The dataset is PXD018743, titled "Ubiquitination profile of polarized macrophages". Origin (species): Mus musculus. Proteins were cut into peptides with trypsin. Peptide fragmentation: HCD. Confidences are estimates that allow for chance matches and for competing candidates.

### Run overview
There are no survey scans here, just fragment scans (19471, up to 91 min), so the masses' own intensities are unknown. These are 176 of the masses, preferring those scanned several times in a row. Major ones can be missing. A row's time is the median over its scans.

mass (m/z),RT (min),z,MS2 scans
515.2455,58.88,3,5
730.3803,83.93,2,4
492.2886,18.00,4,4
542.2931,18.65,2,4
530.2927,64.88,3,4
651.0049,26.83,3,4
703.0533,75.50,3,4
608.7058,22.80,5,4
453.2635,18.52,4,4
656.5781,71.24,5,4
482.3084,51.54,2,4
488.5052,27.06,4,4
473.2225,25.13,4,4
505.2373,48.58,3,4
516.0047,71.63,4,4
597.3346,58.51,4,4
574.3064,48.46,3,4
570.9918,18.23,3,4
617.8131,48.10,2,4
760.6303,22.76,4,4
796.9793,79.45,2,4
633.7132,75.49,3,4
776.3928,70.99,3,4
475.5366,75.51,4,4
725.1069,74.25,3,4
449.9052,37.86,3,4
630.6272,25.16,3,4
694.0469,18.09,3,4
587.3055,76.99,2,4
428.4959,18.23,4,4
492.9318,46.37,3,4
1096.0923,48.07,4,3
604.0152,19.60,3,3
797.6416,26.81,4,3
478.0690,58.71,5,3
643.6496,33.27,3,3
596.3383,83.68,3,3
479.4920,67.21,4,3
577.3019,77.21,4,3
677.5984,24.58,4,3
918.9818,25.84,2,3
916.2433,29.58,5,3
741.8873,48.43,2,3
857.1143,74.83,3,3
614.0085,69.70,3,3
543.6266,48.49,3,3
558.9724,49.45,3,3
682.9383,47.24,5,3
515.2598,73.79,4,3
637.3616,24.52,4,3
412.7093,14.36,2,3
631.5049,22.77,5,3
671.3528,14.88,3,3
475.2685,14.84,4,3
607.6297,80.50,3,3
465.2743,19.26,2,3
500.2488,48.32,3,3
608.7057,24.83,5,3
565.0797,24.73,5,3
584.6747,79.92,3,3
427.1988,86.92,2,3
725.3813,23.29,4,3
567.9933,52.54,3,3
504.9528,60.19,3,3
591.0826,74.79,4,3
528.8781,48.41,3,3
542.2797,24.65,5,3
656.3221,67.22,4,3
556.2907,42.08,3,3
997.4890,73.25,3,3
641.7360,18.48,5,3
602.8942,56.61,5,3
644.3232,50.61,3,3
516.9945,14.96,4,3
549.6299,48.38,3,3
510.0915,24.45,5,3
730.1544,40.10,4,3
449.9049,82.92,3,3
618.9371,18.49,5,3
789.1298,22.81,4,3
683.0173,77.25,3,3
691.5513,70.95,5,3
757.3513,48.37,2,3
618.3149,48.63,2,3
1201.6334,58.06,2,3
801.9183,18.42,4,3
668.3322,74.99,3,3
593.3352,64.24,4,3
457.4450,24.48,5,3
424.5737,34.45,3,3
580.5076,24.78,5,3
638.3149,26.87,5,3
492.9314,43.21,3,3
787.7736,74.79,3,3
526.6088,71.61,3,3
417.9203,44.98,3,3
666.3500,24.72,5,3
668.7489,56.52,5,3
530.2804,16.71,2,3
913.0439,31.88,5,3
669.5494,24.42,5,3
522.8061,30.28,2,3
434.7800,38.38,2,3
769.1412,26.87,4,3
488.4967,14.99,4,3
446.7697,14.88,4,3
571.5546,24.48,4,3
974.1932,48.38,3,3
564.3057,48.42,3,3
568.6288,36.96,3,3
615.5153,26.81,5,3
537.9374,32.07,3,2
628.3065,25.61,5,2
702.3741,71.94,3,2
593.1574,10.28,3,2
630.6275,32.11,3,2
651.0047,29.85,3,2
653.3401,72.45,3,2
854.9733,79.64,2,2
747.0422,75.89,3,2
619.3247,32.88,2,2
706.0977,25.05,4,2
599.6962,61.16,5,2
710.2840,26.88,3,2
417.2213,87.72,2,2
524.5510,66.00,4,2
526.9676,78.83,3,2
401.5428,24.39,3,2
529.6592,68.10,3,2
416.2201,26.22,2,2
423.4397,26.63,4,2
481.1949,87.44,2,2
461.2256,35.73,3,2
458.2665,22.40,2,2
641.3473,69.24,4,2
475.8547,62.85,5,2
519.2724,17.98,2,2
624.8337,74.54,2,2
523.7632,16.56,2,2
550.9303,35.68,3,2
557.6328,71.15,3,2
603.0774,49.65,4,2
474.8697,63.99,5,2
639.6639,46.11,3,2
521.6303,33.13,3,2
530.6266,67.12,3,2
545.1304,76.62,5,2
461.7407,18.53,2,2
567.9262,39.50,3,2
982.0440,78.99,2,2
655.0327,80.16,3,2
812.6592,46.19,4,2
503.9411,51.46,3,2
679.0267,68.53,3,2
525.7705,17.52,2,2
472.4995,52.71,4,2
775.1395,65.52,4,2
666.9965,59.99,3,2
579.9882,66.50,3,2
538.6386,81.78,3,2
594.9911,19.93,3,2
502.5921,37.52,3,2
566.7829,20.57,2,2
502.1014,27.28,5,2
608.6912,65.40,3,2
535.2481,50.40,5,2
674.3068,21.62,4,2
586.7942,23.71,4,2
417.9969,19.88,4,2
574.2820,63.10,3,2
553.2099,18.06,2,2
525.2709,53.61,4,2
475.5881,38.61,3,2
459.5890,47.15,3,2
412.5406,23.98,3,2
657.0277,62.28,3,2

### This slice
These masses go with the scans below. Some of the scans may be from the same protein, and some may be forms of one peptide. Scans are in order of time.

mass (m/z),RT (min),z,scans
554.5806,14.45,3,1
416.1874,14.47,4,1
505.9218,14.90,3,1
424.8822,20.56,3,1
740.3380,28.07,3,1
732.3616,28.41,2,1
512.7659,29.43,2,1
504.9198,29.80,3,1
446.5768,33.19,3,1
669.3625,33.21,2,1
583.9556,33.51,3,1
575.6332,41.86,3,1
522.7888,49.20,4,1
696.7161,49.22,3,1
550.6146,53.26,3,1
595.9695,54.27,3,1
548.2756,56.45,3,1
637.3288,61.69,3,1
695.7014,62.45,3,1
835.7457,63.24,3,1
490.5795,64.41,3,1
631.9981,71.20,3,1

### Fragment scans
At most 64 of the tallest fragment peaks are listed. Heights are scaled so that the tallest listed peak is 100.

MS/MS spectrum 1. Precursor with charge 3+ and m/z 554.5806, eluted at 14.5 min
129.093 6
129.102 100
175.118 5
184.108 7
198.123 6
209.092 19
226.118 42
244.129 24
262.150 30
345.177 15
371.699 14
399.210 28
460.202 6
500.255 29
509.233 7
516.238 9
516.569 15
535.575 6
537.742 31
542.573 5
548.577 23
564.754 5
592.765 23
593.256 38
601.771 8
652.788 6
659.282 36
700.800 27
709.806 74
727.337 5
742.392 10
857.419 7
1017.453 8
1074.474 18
Candidate: DKTDQGC[Carbamidomethyl]DK[GG]THSR
Estimated probability: 99%
Assigned peaks: [(175.12, "y1"), (226.12, "b2-18"), (244.13, "b2"), (262.15, "y2"), (345.18, "b3"), (371.70, "y5^2+"), (399.21, "y3"), (460.20, "b4"), (500.26, "y4"), (509.23, "y7^2+"), (516.24, "y12^3+"), (516.57, "y12^3+ isotope"), (537.74, "y8^2+"), (548.58, "p-18^3+"), (592.77, "y9-18^2+"), (593.26, "y9-17^2+"), (601.77, "y9^2+"), (659.28, "y10^2+"), (700.80, "b11^2+"), (709.81, "y11^2+"), (742.39, "y5"), (857.42, "y6"), (1017.45, "y7"), (1074.47, "y8")]

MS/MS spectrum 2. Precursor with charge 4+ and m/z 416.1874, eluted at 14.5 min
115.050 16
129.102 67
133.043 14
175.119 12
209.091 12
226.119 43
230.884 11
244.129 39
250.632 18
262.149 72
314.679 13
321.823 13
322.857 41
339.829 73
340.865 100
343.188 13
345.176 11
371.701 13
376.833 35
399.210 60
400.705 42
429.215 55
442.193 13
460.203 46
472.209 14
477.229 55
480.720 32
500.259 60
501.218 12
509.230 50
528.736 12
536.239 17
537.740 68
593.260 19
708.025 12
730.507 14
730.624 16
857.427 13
Same neutral mass as scan 1, at another charge and at about the same time. The peaks in common include that scan's y1, y2, y3, y4, y5^2+, y6, y7^2+ and y8^2+.
Candidate: DKTDQGC[Carbamidomethyl]DK[GG]THSR
Estimated probability: 99%
Assigned peaks: [(133.04, "imm. C(cam)"), (175.12, "y1"), (226.12, "b2-18"), (244.13, "b2"), (250.63, "y4^2+"), (262.15, "y2"), (345.18, "b3"), (371.70, "y5^2+"), (399.21, "y3"), (429.22, "y6^2+"), (442.19, "b4-18"), (460.20, "b4"), (500.26, "y4"), (509.23, "y7^2+"), (528.74, "y8-18^2+"), (537.74, "y8^2+"), (593.26, "y9-17^2+"), (857.43, "y6")]

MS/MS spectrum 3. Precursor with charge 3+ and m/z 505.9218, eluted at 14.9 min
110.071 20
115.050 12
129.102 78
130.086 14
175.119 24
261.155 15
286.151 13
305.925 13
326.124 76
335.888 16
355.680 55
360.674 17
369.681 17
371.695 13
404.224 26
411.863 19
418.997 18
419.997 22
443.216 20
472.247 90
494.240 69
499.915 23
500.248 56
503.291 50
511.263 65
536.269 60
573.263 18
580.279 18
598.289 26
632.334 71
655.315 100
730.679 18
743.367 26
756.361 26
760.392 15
Candidate: ERAPGSGTQEK[GG]NK
Estimated probability: 99%
Assigned peaks: [(129.10, "y1-18"), (130.09, "y1-17"), (261.16, "y2"), (286.15, "b2"), (369.68, "b8-18^2+"), (371.70, "y5-18^2+"), (494.24, "b5-17"), (499.92, "p-18^3+"), (500.25, "p-17^3+"), (503.29, "y3"), (511.26, "b5"), (580.28, "y10^2+"), (598.29, "b6"), (632.33, "y4"), (655.32, "b7"), (743.37, "y5-17"), (756.36, "b8"), (760.39, "y5")]

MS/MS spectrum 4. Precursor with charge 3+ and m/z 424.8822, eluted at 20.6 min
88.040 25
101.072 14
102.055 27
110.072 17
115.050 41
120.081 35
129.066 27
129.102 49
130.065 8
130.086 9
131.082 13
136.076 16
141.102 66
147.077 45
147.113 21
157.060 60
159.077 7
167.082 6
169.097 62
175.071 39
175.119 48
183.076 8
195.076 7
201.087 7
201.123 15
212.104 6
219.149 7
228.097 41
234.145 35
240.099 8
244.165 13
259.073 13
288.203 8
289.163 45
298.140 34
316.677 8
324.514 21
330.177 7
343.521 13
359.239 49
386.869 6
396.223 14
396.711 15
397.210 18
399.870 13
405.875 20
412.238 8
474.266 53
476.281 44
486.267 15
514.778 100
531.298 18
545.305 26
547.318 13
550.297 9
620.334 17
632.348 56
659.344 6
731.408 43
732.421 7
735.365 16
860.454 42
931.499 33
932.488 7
Candidate: QQDK[GG]NADALR
Estimated probability: 90%
Assigned peaks: [(88.04, "imm. D"), (101.07, "a1"), (175.12, "y1"), (240.10, "b2-17"), (288.20, "y2"), (330.18, "y6^2+"), (359.24, "y3"), (474.27, "y4"), (545.31, "y5"), (659.34, "y6")]

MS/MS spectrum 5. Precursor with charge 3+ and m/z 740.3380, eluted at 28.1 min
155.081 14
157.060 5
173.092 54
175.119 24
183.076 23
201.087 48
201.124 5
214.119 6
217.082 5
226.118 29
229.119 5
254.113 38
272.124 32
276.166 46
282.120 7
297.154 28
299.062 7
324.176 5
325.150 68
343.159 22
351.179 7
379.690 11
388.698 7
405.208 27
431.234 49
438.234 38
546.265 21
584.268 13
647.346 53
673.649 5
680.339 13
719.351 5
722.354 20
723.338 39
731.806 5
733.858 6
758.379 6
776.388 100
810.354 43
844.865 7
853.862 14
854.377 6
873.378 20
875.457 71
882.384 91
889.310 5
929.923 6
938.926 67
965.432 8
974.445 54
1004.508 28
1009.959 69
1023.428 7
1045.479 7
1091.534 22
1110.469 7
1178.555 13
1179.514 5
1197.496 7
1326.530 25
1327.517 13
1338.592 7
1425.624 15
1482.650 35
Candidate: EAAALGSHGSC[Carbamidomethyl]SSEVEK[GG]ETR
Estimated probability: 99%
Assigned peaks: [(173.09, "a2"), (175.12, "y1"), (183.08, "b2-18"), (201.09, "b2"), (201.12, "internal EV-28"), (214.12, "internal AAA"), (217.08, "internal SE"), (229.12, "internal EV"), (254.11, "b3-18"), (272.12, "b3"), (276.17, "y2"), (282.12, "internal GSH"), (324.18, "y4^2+"), (325.15, "b4-18"), (343.16, "b4"), (379.69, "y5-18^2+"), (388.70, "y5^2+"), (405.21, "y3"), (438.23, "y6^2+"), (546.27, "y8^2+"), (647.35, "y4"), (719.35, "b8-18"), (758.38, "y5-18"), (776.39, "y5"), (810.35, "y13^2+"), (844.87, "y14-18^2+"), (873.38, "y15-18^2+"), (875.46, "y6"), (882.38, "y15^2+"), (929.92, "y16-18^2+"), (938.93, "y16^2+"), (965.43, "y17-18^2+"), (974.45, "y17^2+"), (1004.51, "y7"), (1009.96, "y18^2+"), (1023.43, "b11-18"), (1045.48, "y19^2+"), (1091.53, "y8"), (1110.47, "b12-18"), (1178.56, "y9"), (1197.50, "b13-18"), (1326.53, "b14-18"), (1338.59, "y10"), (1425.62, "y11"), (1482.65, "y12")]

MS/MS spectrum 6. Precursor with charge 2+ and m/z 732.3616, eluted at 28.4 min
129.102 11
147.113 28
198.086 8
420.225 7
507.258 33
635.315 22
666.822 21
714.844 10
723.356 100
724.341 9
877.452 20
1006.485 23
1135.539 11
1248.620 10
Candidate: QSLEEK[GG]QSC[Carbamidomethyl]LK
Estimated probability: 99%
Assigned peaks: [(129.10, "y1-18"), (147.11, "y1"), (198.09, "b2-18"), (420.23, "y3"), (507.26, "y4"), (635.32, "y5"), (723.36, "p-18^2+"), (877.45, "y6"), (1006.49, "y7"), (1135.54, "y8"), (1248.62, "y9")]

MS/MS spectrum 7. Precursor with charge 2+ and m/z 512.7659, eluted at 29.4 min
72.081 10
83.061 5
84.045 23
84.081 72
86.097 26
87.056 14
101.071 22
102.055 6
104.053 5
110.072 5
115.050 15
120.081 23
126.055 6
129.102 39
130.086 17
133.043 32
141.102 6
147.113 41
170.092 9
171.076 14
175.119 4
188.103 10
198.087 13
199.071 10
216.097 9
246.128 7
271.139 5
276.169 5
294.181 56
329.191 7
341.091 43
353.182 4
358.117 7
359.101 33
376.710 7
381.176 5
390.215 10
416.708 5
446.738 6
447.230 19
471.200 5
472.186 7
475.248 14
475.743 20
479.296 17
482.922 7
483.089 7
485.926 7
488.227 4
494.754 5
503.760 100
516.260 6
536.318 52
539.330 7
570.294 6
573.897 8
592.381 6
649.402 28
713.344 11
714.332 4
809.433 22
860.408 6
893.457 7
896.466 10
Candidate: QSC[Carbamidomethyl]LK[GG]FK
Estimated probability: 99%
Assigned peaks: [(84.05, "imm. Q-17"), (84.08, "imm. K-17"), (86.10, "imm. L/I"), (101.07, "a1"), (120.08, "imm. F"), (129.10, "y1-18"), (130.09, "y1-17"), (133.04, "imm. C(cam)"), (147.11, "y1"), (188.10, "a2"), (198.09, "b2-18"), (199.07, "b2-17"), (216.10, "b2"), (276.17, "y2-18"), (294.18, "y2"), (358.12, "b3-18"), (359.10, "b3-17"), (390.22, "internal K[GG]F"), (471.20, "b4-18"), (472.19, "b4-17"), (503.76, "p-18^2+"), (516.26, "internal C[Carbamidomethyl]LK[GG]"), (536.32, "y3"), (649.40, "y4"), (713.34, "b5-18"), (809.43, "y5"), (860.41, "b6-18"), (896.47, "y6")]

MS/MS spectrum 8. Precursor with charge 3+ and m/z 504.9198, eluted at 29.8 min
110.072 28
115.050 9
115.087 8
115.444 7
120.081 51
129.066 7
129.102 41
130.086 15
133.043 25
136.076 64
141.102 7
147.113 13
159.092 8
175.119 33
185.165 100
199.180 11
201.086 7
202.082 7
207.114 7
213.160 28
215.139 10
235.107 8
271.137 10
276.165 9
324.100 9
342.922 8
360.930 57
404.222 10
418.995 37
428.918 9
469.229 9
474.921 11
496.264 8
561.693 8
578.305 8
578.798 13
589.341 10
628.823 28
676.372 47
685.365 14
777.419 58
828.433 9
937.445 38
Candidate: VIEAYC[Carbamidomethyl]TSAK[GG]TR
Estimated probability: 99%
Assigned peaks: [(133.04, "imm. C(cam)"), (136.08, "imm. Y"), (175.12, "y1"), (185.17, "a2"), (201.09, "internal EA"), (207.11, "internal AY-28"), (213.16, "b2"), (235.11, "internal AY"), (276.17, "y2"), (324.10, "internal YC[Carbamidomethyl]"), (469.23, "y7^2+"), (589.34, "y4"), (676.37, "y5"), (777.42, "y6"), (937.45, "y7")]

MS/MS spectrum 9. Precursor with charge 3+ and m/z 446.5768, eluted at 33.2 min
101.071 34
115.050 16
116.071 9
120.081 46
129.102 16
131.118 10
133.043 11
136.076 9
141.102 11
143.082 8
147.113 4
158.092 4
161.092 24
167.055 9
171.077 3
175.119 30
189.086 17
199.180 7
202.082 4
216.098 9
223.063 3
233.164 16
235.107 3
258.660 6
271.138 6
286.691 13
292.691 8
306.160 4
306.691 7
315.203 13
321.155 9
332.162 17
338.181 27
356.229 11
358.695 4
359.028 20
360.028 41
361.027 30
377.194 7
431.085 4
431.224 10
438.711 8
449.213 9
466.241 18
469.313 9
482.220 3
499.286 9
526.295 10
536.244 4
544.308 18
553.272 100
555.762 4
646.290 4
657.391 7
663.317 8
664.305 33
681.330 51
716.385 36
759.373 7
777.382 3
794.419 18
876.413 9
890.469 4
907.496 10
Candidate: TSK[GG]LLQSQYR
Estimated probability: 99%
Assigned peaks: [(101.07, "imm. Q"), (136.08, "imm. Y"), (158.09, "y1-17"), (161.09, "a2"), (171.08, "b2-18"), (175.12, "y1"), (189.09, "b2"), (216.10, "internal QS"), (321.16, "y2-17"), (332.16, "y5-18^2+"), (338.18, "y2"), (356.23, "internal K[GG]L"), (431.22, "b3"), (449.21, "y3-17"), (466.24, "y3"), (469.31, "internal K[GG]LL"), (526.30, "b4-18"), (536.24, "y4-17"), (544.31, "b4"), (553.27, "y4"), (657.39, "b5"), (663.32, "y5-18"), (664.31, "y5-17"), (681.33, "y5"), (777.38, "y6-17"), (794.42, "y6"), (890.47, "y7-17"), (907.50, "y7")]

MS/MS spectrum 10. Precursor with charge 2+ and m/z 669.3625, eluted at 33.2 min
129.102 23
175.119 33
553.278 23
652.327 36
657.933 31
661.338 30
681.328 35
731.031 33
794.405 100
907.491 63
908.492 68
Same neutral mass as scan 9, at another charge and at about the same time. Recurring here: scan 9's y1, y4, y5, y6 and y7.
Candidate: TSK[GG]LLQSQYR
Estimated probability: 99%
Assigned peaks: [(175.12, "y1"), (553.28, "y4"), (681.33, "y5"), (794.41, "y6"), (907.49, "y7"), (908.49, "y7 isotope")]

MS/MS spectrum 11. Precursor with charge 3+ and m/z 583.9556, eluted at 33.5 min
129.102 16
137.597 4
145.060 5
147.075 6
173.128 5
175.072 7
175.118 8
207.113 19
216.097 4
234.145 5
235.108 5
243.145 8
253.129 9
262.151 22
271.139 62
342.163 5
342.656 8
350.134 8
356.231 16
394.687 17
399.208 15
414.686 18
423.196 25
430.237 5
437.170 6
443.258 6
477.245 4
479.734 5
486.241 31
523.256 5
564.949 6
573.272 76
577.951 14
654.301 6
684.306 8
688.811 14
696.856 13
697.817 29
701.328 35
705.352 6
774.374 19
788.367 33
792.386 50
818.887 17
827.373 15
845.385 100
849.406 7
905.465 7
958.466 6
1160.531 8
Candidate: IK[GG]SFDSLGSQSSHSR
Estimated probability: 99%
Assigned peaks: [(145.06, "internal GS"), (147.08, "internal SS-28"), (175.07, "internal SS"), (175.12, "y1"), (216.10, "internal SQ"), (235.11, "y4-17^2+"), (262.15, "y2"), (342.16, "y6-18^2+"), (342.66, "y6-17^2+"), (350.13, "internal SFD"), (356.23, "b2"), (394.69, "y7^2+"), (399.21, "y3"), (414.69, "y8-17^2+"), (423.20, "y8^2+"), (443.26, "b3"), (477.25, "internal K[GG]SF"), (479.73, "y9^2+"), (486.24, "y4"), (523.26, "y10^2+"), (573.27, "y5"), (577.95, "p-18^3+"), (654.30, "y12^2+"), (684.31, "y6-17"), (688.81, "y13-18^2+"), (697.82, "y13^2+"), (701.33, "y6"), (705.35, "b5"), (774.37, "b6-18"), (788.37, "y7"), (792.39, "b6"), (818.89, "y14^2+"), (827.37, "y8-18"), (845.39, "y8"), (905.47, "b7"), (958.47, "y9"), (1160.53, "y11")]

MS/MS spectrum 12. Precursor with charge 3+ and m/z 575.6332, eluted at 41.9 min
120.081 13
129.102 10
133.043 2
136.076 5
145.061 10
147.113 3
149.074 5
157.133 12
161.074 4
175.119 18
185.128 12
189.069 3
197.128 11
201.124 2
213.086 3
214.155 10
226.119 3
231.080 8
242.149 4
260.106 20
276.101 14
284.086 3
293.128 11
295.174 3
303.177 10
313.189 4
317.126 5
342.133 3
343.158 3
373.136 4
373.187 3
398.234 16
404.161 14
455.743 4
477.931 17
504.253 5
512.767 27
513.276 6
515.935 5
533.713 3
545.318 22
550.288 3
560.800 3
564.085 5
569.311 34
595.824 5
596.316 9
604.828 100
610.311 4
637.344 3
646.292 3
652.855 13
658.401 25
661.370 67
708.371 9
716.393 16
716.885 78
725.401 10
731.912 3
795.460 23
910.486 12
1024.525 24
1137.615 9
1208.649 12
Candidate: SGMQIALNDHLK[GG]QR
Estimated probability: 99%
Assigned peaks: [(145.06, "b2"), (157.13, "internal IA-28"), (161.07, "internal GM-28"), (175.12, "y1"), (185.13, "internal IA"), (189.07, "internal GM"), (214.16, "internal QI-28"), (242.15, "internal QI"), (260.11, "internal MQ"), (276.10, "b3"), (303.18, "y2"), (313.19, "internal QIA"), (317.13, "internal GMQ"), (373.19, "internal MQI"), (398.23, "y5^2+"), (404.16, "b4"), (455.74, "y6^2+"), (504.25, "y7-17^2+"), (512.77, "y7^2+"), (545.32, "y3"), (560.80, "y8-17^2+"), (569.31, "y8^2+"), (595.82, "y9-18^2+"), (596.32, "y9-17^2+"), (604.83, "y9^2+"), (652.86, "y10-17^2+"), (658.40, "y4"), (661.37, "y10^2+"), (716.39, "y11-18^2+"), (716.89, "y11-17^2+"), (725.40, "y11^2+"), (795.46, "y5"), (910.49, "y6"), (1024.53, "y7"), (1137.62, "y8"), (1208.65, "y9")]

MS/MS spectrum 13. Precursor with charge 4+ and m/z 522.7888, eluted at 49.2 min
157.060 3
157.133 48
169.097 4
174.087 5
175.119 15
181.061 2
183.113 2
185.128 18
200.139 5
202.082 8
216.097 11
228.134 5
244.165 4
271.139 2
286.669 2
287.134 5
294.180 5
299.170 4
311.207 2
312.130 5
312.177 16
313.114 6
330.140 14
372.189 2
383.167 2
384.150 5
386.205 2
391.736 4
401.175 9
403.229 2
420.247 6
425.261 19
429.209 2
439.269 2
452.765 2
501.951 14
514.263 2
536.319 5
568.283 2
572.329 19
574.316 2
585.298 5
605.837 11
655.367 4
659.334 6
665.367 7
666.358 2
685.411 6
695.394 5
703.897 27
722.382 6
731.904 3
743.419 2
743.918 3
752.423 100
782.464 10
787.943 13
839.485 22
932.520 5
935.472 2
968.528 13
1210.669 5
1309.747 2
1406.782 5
Candidate: ALNSQAPPVK[GG]EGPLFIHR
Estimated probability: 99%
Assigned peaks: [(157.13, "a2"), (169.10, "internal AP"), (174.09, "internal NS-28"), (175.12, "y1"), (185.13, "b2"), (200.14, "internal LN-28"), (202.08, "internal NS"), (216.10, "internal SQ"), (228.13, "internal LN"), (286.67, "y4^2+"), (287.13, "internal SQA"), (294.18, "internal PPV"), (299.17, "b3"), (312.13, "internal NSQ-18"), (312.18, "y2"), (330.14, "internal NSQ"), (372.19, "internal K[GG]E"), (386.21, "b4"), (391.74, "y6^2+"), (401.18, "internal NSQA"), (420.25, "y7^2+"), (425.26, "y3"), (429.21, "internal K[GG]EG"), (501.95, "y12^3+"), (514.26, "b5"), (536.32, "internal PPVK[GG]"), (572.33, "y4"), (585.30, "b6"), (605.84, "y9^2+"), (655.37, "y10^2+"), (685.41, "y5"), (703.90, "y11^2+"), (722.38, "internal PPVK[GG]EG"), (743.42, "y12-18^2+"), (743.92, "y12-18^2+ isotope"), (752.42, "y12^2+"), (782.46, "y6"), (787.94, "y13^2+"), (839.49, "y7"), (968.53, "y8"), (1210.67, "y9"), (1406.78, "y11")]

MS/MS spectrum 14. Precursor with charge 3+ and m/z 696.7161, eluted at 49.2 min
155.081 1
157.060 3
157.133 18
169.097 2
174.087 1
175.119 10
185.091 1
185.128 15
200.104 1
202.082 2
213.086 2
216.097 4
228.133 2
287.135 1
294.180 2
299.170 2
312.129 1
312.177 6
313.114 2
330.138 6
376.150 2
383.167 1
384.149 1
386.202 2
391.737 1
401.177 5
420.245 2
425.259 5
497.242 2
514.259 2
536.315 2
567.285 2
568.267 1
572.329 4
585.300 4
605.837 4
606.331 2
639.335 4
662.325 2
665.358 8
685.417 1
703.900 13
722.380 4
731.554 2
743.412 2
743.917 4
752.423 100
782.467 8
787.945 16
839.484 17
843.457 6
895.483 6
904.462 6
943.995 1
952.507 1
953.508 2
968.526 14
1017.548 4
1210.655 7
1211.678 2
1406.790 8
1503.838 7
Same neutral mass as scan 13, at another charge and at about the same time. Recurring here: scan 13's y7^2+, y8, y9, y9^2+, y11, y11^2+, y12^2+ and y13^2+.
Candidate: ALNSQAPPVK[GG]EGPLFIHR
Estimated probability: 99%
Assigned peaks: [(155.08, "internal GP"), (157.13, "a2"), (169.10, "internal AP"), (174.09, "internal NS-28"), (175.12, "y1"), (185.13, "b2"), (200.10, "internal QA"), (202.08, "internal NS"), (216.10, "internal SQ"), (228.13, "internal LN"), (287.14, "internal SQA"), (294.18, "internal PPV"), (299.17, "b3"), (312.13, "internal NSQ-18"), (312.18, "y2"), (330.14, "internal NSQ"), (386.20, "b4"), (391.74, "y6^2+"), (401.18, "internal NSQA"), (420.25, "y7^2+"), (425.26, "y3"), (497.24, "b5-17"), (514.26, "b5"), (536.32, "internal PPVK[GG]"), (567.29, "b6-18"), (568.27, "b6-17"), (572.33, "y4"), (585.30, "b6"), (605.84, "y9^2+"), (665.36, "internal PPVK[GG]E"), (685.42, "y5"), (703.90, "y11^2+"), (722.38, "internal PPVK[GG]EG"), (743.41, "y12-18^2+"), (743.92, "y12-17^2+"), (752.42, "y12^2+"), (782.47, "y6"), (787.95, "y13^2+"), (839.48, "y7"), (843.46, "y14-17^2+"), (895.48, "y15^2+"), (944.00, "y16-17^2+"), (952.51, "y16^2+"), (968.53, "y8"), (1210.66, "y9"), (1406.79, "y11"), (1503.84, "y12")]

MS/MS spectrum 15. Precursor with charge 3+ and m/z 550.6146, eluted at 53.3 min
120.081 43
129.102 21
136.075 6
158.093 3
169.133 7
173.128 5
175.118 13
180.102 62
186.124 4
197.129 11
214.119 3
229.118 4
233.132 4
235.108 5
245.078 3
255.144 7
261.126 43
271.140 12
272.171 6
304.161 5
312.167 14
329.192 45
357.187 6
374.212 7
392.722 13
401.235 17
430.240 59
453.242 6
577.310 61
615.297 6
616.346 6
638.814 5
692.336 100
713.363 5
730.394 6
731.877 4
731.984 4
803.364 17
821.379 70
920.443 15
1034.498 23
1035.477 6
Candidate: IM[Oxidation]LK[GG]NVEDFTGPR
Estimated probability: 99%
Assigned peaks: [(120.08, "imm. F"), (158.09, "y1-17"), (175.12, "y1"), (186.12, "internal NV-28"), (197.13, "b2-64"), (214.12, "internal NV"), (229.12, "internal VE"), (233.13, "a2"), (245.08, "internal ED"), (255.14, "y2-17"), (261.13, "b2"), (272.17, "y2"), (312.17, "y3-17"), (329.19, "y3"), (357.19, "b5-17^2+"), (374.21, "b3"), (430.24, "y4"), (577.31, "y5"), (616.35, "b4"), (638.81, "y10^2+"), (692.34, "y6"), (713.36, "b5-17"), (730.39, "b5"), (803.36, "y7-18"), (821.38, "y7"), (920.44, "y8"), (1034.50, "y9")]

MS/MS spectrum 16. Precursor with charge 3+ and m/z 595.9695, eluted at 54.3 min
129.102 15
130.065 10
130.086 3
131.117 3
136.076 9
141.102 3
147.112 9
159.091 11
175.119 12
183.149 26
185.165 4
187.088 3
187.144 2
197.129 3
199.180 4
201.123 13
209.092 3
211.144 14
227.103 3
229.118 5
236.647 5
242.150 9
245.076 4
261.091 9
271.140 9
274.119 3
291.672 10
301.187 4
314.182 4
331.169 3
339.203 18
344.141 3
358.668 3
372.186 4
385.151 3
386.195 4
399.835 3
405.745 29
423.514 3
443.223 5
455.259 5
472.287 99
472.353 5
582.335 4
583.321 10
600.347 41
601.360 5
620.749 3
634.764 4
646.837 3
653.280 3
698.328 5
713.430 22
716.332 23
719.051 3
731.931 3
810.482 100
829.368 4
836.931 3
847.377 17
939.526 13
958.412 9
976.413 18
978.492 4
Candidate: AK[GG]ESWMEPLQPTVR
Estimated probability: 99%
Assigned peaks: [(159.09, "imm. W"), (175.12, "y1"), (183.15, "internal PL-28"), (201.12, "internal TV"), (209.09, "internal EP-18"), (211.14, "internal PL"), (227.10, "internal EP"), (236.65, "y4^2+"), (242.15, "internal LQ"), (261.09, "internal ME"), (274.12, "internal SW"), (291.67, "y5-18^2+"), (314.18, "b2"), (339.20, "internal PLQ"), (358.67, "b5^2+"), (372.19, "internal K[GG]E"), (405.75, "y7^2+"), (443.22, "b3"), (455.26, "y4-17"), (472.29, "y4"), (582.34, "y5-18"), (583.32, "y5-17"), (600.35, "y5"), (698.33, "b5-18"), (713.43, "y6"), (716.33, "b5"), (810.48, "y7"), (829.37, "b6-18"), (847.38, "b6"), (939.53, "y8"), (958.41, "b7-18"), (976.41, "b7")]

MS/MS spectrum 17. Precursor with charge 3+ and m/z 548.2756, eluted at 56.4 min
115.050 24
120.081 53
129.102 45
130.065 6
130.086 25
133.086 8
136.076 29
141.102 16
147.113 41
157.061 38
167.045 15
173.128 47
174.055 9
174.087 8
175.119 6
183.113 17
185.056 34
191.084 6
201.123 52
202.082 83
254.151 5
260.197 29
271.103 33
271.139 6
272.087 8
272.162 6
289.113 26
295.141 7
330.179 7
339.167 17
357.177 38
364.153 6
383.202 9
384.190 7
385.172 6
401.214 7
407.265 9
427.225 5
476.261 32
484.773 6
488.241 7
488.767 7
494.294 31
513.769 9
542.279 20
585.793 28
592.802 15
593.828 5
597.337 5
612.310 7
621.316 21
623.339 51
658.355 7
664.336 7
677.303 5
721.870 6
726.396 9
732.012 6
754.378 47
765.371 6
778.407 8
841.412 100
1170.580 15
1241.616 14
Candidate: SNSLASK[GG]SMESFLK
Estimated probability: 99%
Assigned peaks: [(120.08, "imm. F"), (129.10, "y1-18"), (130.09, "y1-17"), (147.11, "y1"), (173.13, "internal SL-28"), (174.09, "a2"), (183.11, "internal SL-18"), (185.06, "b2-17"), (201.12, "internal SL"), (202.08, "b2"), (254.15, "internal SLA-18"), (260.20, "y2"), (271.10, "b3-18"), (272.09, "b3-17"), (272.16, "internal SLA"), (289.11, "b3"), (330.18, "internal SK[GG]"), (383.20, "internal ASK[GG]-18"), (384.19, "b4-18"), (385.17, "b4-17"), (401.21, "internal ASK[GG]"), (407.27, "y3"), (494.29, "y4"), (542.28, "y8^2+"), (585.79, "y9^2+"), (612.31, "y10-18^2+"), (621.32, "y10^2+"), (623.34, "y5"), (754.38, "y6"), (841.41, "y7"), (1170.58, "y9"), (1241.62, "y10")]

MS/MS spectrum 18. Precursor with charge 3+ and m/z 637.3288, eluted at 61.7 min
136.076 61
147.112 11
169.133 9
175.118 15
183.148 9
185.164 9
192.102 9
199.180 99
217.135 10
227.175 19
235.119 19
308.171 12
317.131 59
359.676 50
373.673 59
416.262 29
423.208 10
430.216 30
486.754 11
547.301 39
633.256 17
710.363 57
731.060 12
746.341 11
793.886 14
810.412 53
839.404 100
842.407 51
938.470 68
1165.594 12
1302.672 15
Candidate: LLPHM[Oxidation]HNIVEYMLQR
Estimated probability: 99%
Assigned peaks: [(136.08, "imm. Y"), (175.12, "y1"), (199.18, "a2"), (227.18, "b2"), (235.12, "internal PH"), (416.26, "y3"), (430.22, "b7^2+"), (486.75, "b8^2+"), (547.30, "y4"), (633.26, "internal PHM[Oxidation]HN"), (710.36, "y5"), (746.34, "internal PHM[Oxidation]HNI"), (793.89, "y12^2+"), (810.41, "y13-64^2+"), (839.40, "y6"), (842.41, "y13^2+"), (938.47, "y7"), (1165.59, "y9"), (1302.67, "y10")]

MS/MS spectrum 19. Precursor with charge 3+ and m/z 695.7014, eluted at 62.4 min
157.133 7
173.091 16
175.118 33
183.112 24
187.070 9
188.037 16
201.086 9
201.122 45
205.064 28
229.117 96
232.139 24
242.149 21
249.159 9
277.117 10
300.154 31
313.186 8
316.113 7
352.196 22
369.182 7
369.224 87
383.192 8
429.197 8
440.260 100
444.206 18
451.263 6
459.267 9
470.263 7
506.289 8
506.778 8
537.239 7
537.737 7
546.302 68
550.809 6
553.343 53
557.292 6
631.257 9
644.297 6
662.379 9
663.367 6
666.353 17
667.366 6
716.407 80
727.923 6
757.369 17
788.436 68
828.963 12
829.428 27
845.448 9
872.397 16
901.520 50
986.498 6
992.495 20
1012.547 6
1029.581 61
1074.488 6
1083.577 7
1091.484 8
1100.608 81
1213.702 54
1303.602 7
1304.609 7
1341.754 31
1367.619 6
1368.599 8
Candidate: LDAESDLQLAQIK[GG]SNLGR
Estimated probability: 99%
Assigned peaks: [(173.09, "internal AE-28"), (175.12, "y1"), (187.07, "internal DA"), (201.09, "internal AE"), (201.12, "a2"), (229.12, "b2"), (232.14, "y2"), (242.15, "internal LQ"), (300.15, "b3"), (313.19, "internal QLA"), (316.11, "internal DAE"), (429.20, "b4"), (444.21, "internal SDLQ"), (451.26, "y7^2+"), (459.27, "y4"), (506.29, "y8-18^2+"), (506.78, "y8-17^2+"), (546.30, "y5"), (550.81, "y9^2+"), (631.26, "b6"), (662.38, "y11-18^2+"), (727.92, "y12^2+"), (788.44, "y6"), (872.40, "b8"), (901.52, "y7"), (986.50, "y17^2+"), (1012.55, "y8-17"), (1029.58, "y8"), (1100.61, "y9"), (1213.70, "y10"), (1341.75, "y11")]
Further peaks fit a co-eluting peptide: GM[Oxidation]LSTHLTSM[Oxidation]FEYLAPPR, 3+, precursor 695.00. Ions: b2 205.06, y3 369.22, y4 440.26, y5 553.34, y6 716.41, y7 845.45, b10 1091.48

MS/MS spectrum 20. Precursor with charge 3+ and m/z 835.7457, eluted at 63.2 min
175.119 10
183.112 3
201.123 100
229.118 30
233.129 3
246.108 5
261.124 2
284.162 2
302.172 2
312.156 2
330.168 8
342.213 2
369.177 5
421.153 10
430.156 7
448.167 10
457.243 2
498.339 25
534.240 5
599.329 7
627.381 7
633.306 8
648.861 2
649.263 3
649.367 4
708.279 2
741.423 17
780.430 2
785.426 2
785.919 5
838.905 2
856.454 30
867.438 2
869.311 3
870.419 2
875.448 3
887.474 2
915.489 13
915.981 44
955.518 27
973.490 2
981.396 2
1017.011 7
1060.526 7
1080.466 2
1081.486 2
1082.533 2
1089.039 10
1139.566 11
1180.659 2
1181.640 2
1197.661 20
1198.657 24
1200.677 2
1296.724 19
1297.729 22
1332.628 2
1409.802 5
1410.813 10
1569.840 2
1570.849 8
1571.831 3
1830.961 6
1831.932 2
Candidate: DITGSSDPYC[Carbamidomethyl]IVK[GG]VDNEPIIR
Estimated probability: 99%
Assigned peaks: [(175.12, "y1"), (201.12, "a2"), (229.12, "b2"), (233.13, "internal PY-28"), (246.11, "internal TGS"), (261.12, "internal PY"), (302.17, "a3"), (312.16, "b3-18"), (330.17, "b3"), (342.21, "internal VK[GG]"), (369.18, "b4-18"), (421.15, "internal PYC[Carbamidomethyl]"), (457.24, "internal K[GG]VD"), (498.34, "y4"), (534.24, "internal PYC[Carbamidomethyl]I"), (599.33, "y9^2+"), (627.38, "y5"), (633.31, "internal PYC[Carbamidomethyl]IV"), (648.86, "y10^2+"), (741.42, "y6"), (785.43, "y12^2+"), (856.45, "y7"), (875.45, "internal PYC[Carbamidomethyl]IVK[GG]"), (915.49, "y14^2+"), (955.52, "y8"), (1197.66, "y9"), (1198.66, "y9 isotope"), (1296.72, "y10"), (1297.73, "y10 isotope"), (1409.80, "y11"), (1569.84, "y12")]

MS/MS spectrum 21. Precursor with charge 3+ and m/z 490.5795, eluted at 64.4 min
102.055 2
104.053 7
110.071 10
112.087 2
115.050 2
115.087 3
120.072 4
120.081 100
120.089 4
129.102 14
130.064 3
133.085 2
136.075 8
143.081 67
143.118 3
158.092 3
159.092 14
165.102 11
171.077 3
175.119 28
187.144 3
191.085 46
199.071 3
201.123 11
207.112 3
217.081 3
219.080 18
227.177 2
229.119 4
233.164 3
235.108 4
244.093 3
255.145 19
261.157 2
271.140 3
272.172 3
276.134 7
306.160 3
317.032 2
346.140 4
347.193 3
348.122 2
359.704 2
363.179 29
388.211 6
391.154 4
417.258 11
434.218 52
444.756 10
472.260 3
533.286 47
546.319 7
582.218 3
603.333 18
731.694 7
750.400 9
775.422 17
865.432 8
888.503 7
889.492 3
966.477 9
Candidate: SMESFLK[GG]VAGMR
Estimated probability: 99%
Assigned peaks: [(102.06, "imm. E"), (104.05, "imm. M"), (112.09, "imm. R-17"), (120.08, "imm. F"), (158.09, "y1-17"), (175.12, "y1"), (191.09, "a2"), (199.07, "internal ES-18"), (207.11, "internal SF-28"), (217.08, "internal ES"), (219.08, "b2"), (233.16, "internal FL-28"), (235.11, "internal SF"), (261.16, "internal FL"), (306.16, "y2"), (348.12, "b3"), (363.18, "y3"), (388.21, "y6^2+"), (434.22, "y4"), (444.76, "y7^2+"), (533.29, "y5"), (582.22, "b5"), (775.42, "y6"), (888.50, "y7")]

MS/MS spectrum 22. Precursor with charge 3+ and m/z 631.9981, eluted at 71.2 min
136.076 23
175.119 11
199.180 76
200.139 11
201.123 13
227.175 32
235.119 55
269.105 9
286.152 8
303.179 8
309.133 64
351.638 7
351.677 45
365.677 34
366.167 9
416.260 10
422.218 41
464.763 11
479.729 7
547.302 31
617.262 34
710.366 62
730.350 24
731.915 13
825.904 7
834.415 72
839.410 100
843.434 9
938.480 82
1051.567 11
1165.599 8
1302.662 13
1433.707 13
Relative to scan 18, this peptide measures about 15.99 Da lighter. The peaks in common include scan 18's y1, y3, y4, y5, y6, y7, y9 and y10. Shifted by that mass, divided by the ion's charge: scan 18's b7^2+ to 422.22, y13^2+ to 834.42.
Candidate: LLPHMHNIVEYMLQR
Estimated probability: 99%
Assigned peaks: [(136.08, "imm. Y"), (175.12, "y1"), (199.18, "a2"), (227.18, "b2"), (235.12, "internal PH"), (269.11, "internal HM"), (286.15, "y2-17"), (303.18, "y2"), (416.26, "y3"), (422.22, "b7^2+"), (547.30, "y4"), (617.26, "internal PHMHN"), (710.37, "y5"), (730.35, "internal PHMHNI"), (825.90, "y13-17^2+"), (834.42, "y13^2+"), (839.41, "y6"), (843.43, "b7"), (938.48, "y7"), (1051.57, "y8"), (1165.60, "y9"), (1302.66, "y10"), (1433.71, "y11")]

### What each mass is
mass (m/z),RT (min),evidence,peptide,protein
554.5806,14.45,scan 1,DKTDQGC[Carbamidomethyl]DK[GG]THSR,Rasa4
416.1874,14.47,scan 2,DKTDQGC[Carbamidomethyl]DK[GG]THSR,Rasa4
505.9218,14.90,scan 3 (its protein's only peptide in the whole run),ERAPGSGTQEK[GG]NK,Raf1 (rests on one peptide)
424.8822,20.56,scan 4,QQDK[GG]NADALR,Psme4
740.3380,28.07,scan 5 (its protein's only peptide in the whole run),EAAALGSHGSC[Carbamidomethyl]SSEVEK[GG]ETR,Atp6v1g1 (rests on one peptide)
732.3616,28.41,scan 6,QSLEEK[GG]QSC[Carbamidomethyl]LK,Ednrb
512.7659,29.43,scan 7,QSC[Carbamidomethyl]LK[GG]FK,Ednrb
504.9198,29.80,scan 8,VIEAYC[Carbamidomethyl]TSAK[GG]TR,Arhgef7
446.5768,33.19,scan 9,TSK[GG]LLQSQYR,Arhgef7
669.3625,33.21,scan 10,TSK[GG]LLQSQYR,Arhgef7
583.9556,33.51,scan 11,IK[GG]SFDSLGSQSSHSR,Arhgef7
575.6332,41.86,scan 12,SGMQIALNDHLK[GG]QR,Ednrb
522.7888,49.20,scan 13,ALNSQAPPVK[GG]EGPLFIHR,Rasa4
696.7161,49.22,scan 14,ALNSQAPPVK[GG]EGPLFIHR,Rasa4
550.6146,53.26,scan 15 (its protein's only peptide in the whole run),IM[Oxidation]LK[GG]NVEDFTGPR,Spcs3 (rests on one peptide)
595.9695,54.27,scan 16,AK[GG]ESWMEPLQPTVR,Rasa4
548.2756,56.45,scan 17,SNSLASK[GG]SMESFLK,Rasa4
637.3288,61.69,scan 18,LLPHM[Oxidation]HNIVEYMLQR,Tnpo1
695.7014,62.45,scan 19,LDAESDLQLAQIK[GG]SNLGR,Psme4
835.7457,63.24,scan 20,DITGSSDPYC[Carbamidomethyl]IVK[GG]VDNEPIIR,Rasa4
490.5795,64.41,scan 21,SMESFLK[GG]VAGMR,Rasa4
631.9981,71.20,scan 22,LLPHMHNIVEYMLQR,Tnpo1

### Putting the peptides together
- Scans 1, 2, 13, 14, 16, 17, 20 and 21: 6 peptides of Ras GTPase-activating protein 4 (Rasa4, Q6PFQ7). These scans cover residues 21-41, 343-361, 519-532, 559-576 and 698-710 of its 802 residues.
- Scans 4 and 19: 2 peptides of Proteasome activator complex subunit 4 (Psme4, Q5SSW2). These scans cover residues 44-61 and 1132-1141 of its 1843 residues.
- Scans 6, 7 and 12: 3 peptides of Endothelin receptor type B (Ednrb, P48302). These scans cover residues 305-318 and 412-424 of its 442 residues.
- Scans 8, 9, 10 and 11: 3 peptides of Rho guanine nucleotide exchange factor 7 (Arhgef7, Q9ES28). These scans cover residues 130-154 and 695-706 of its 862 residues.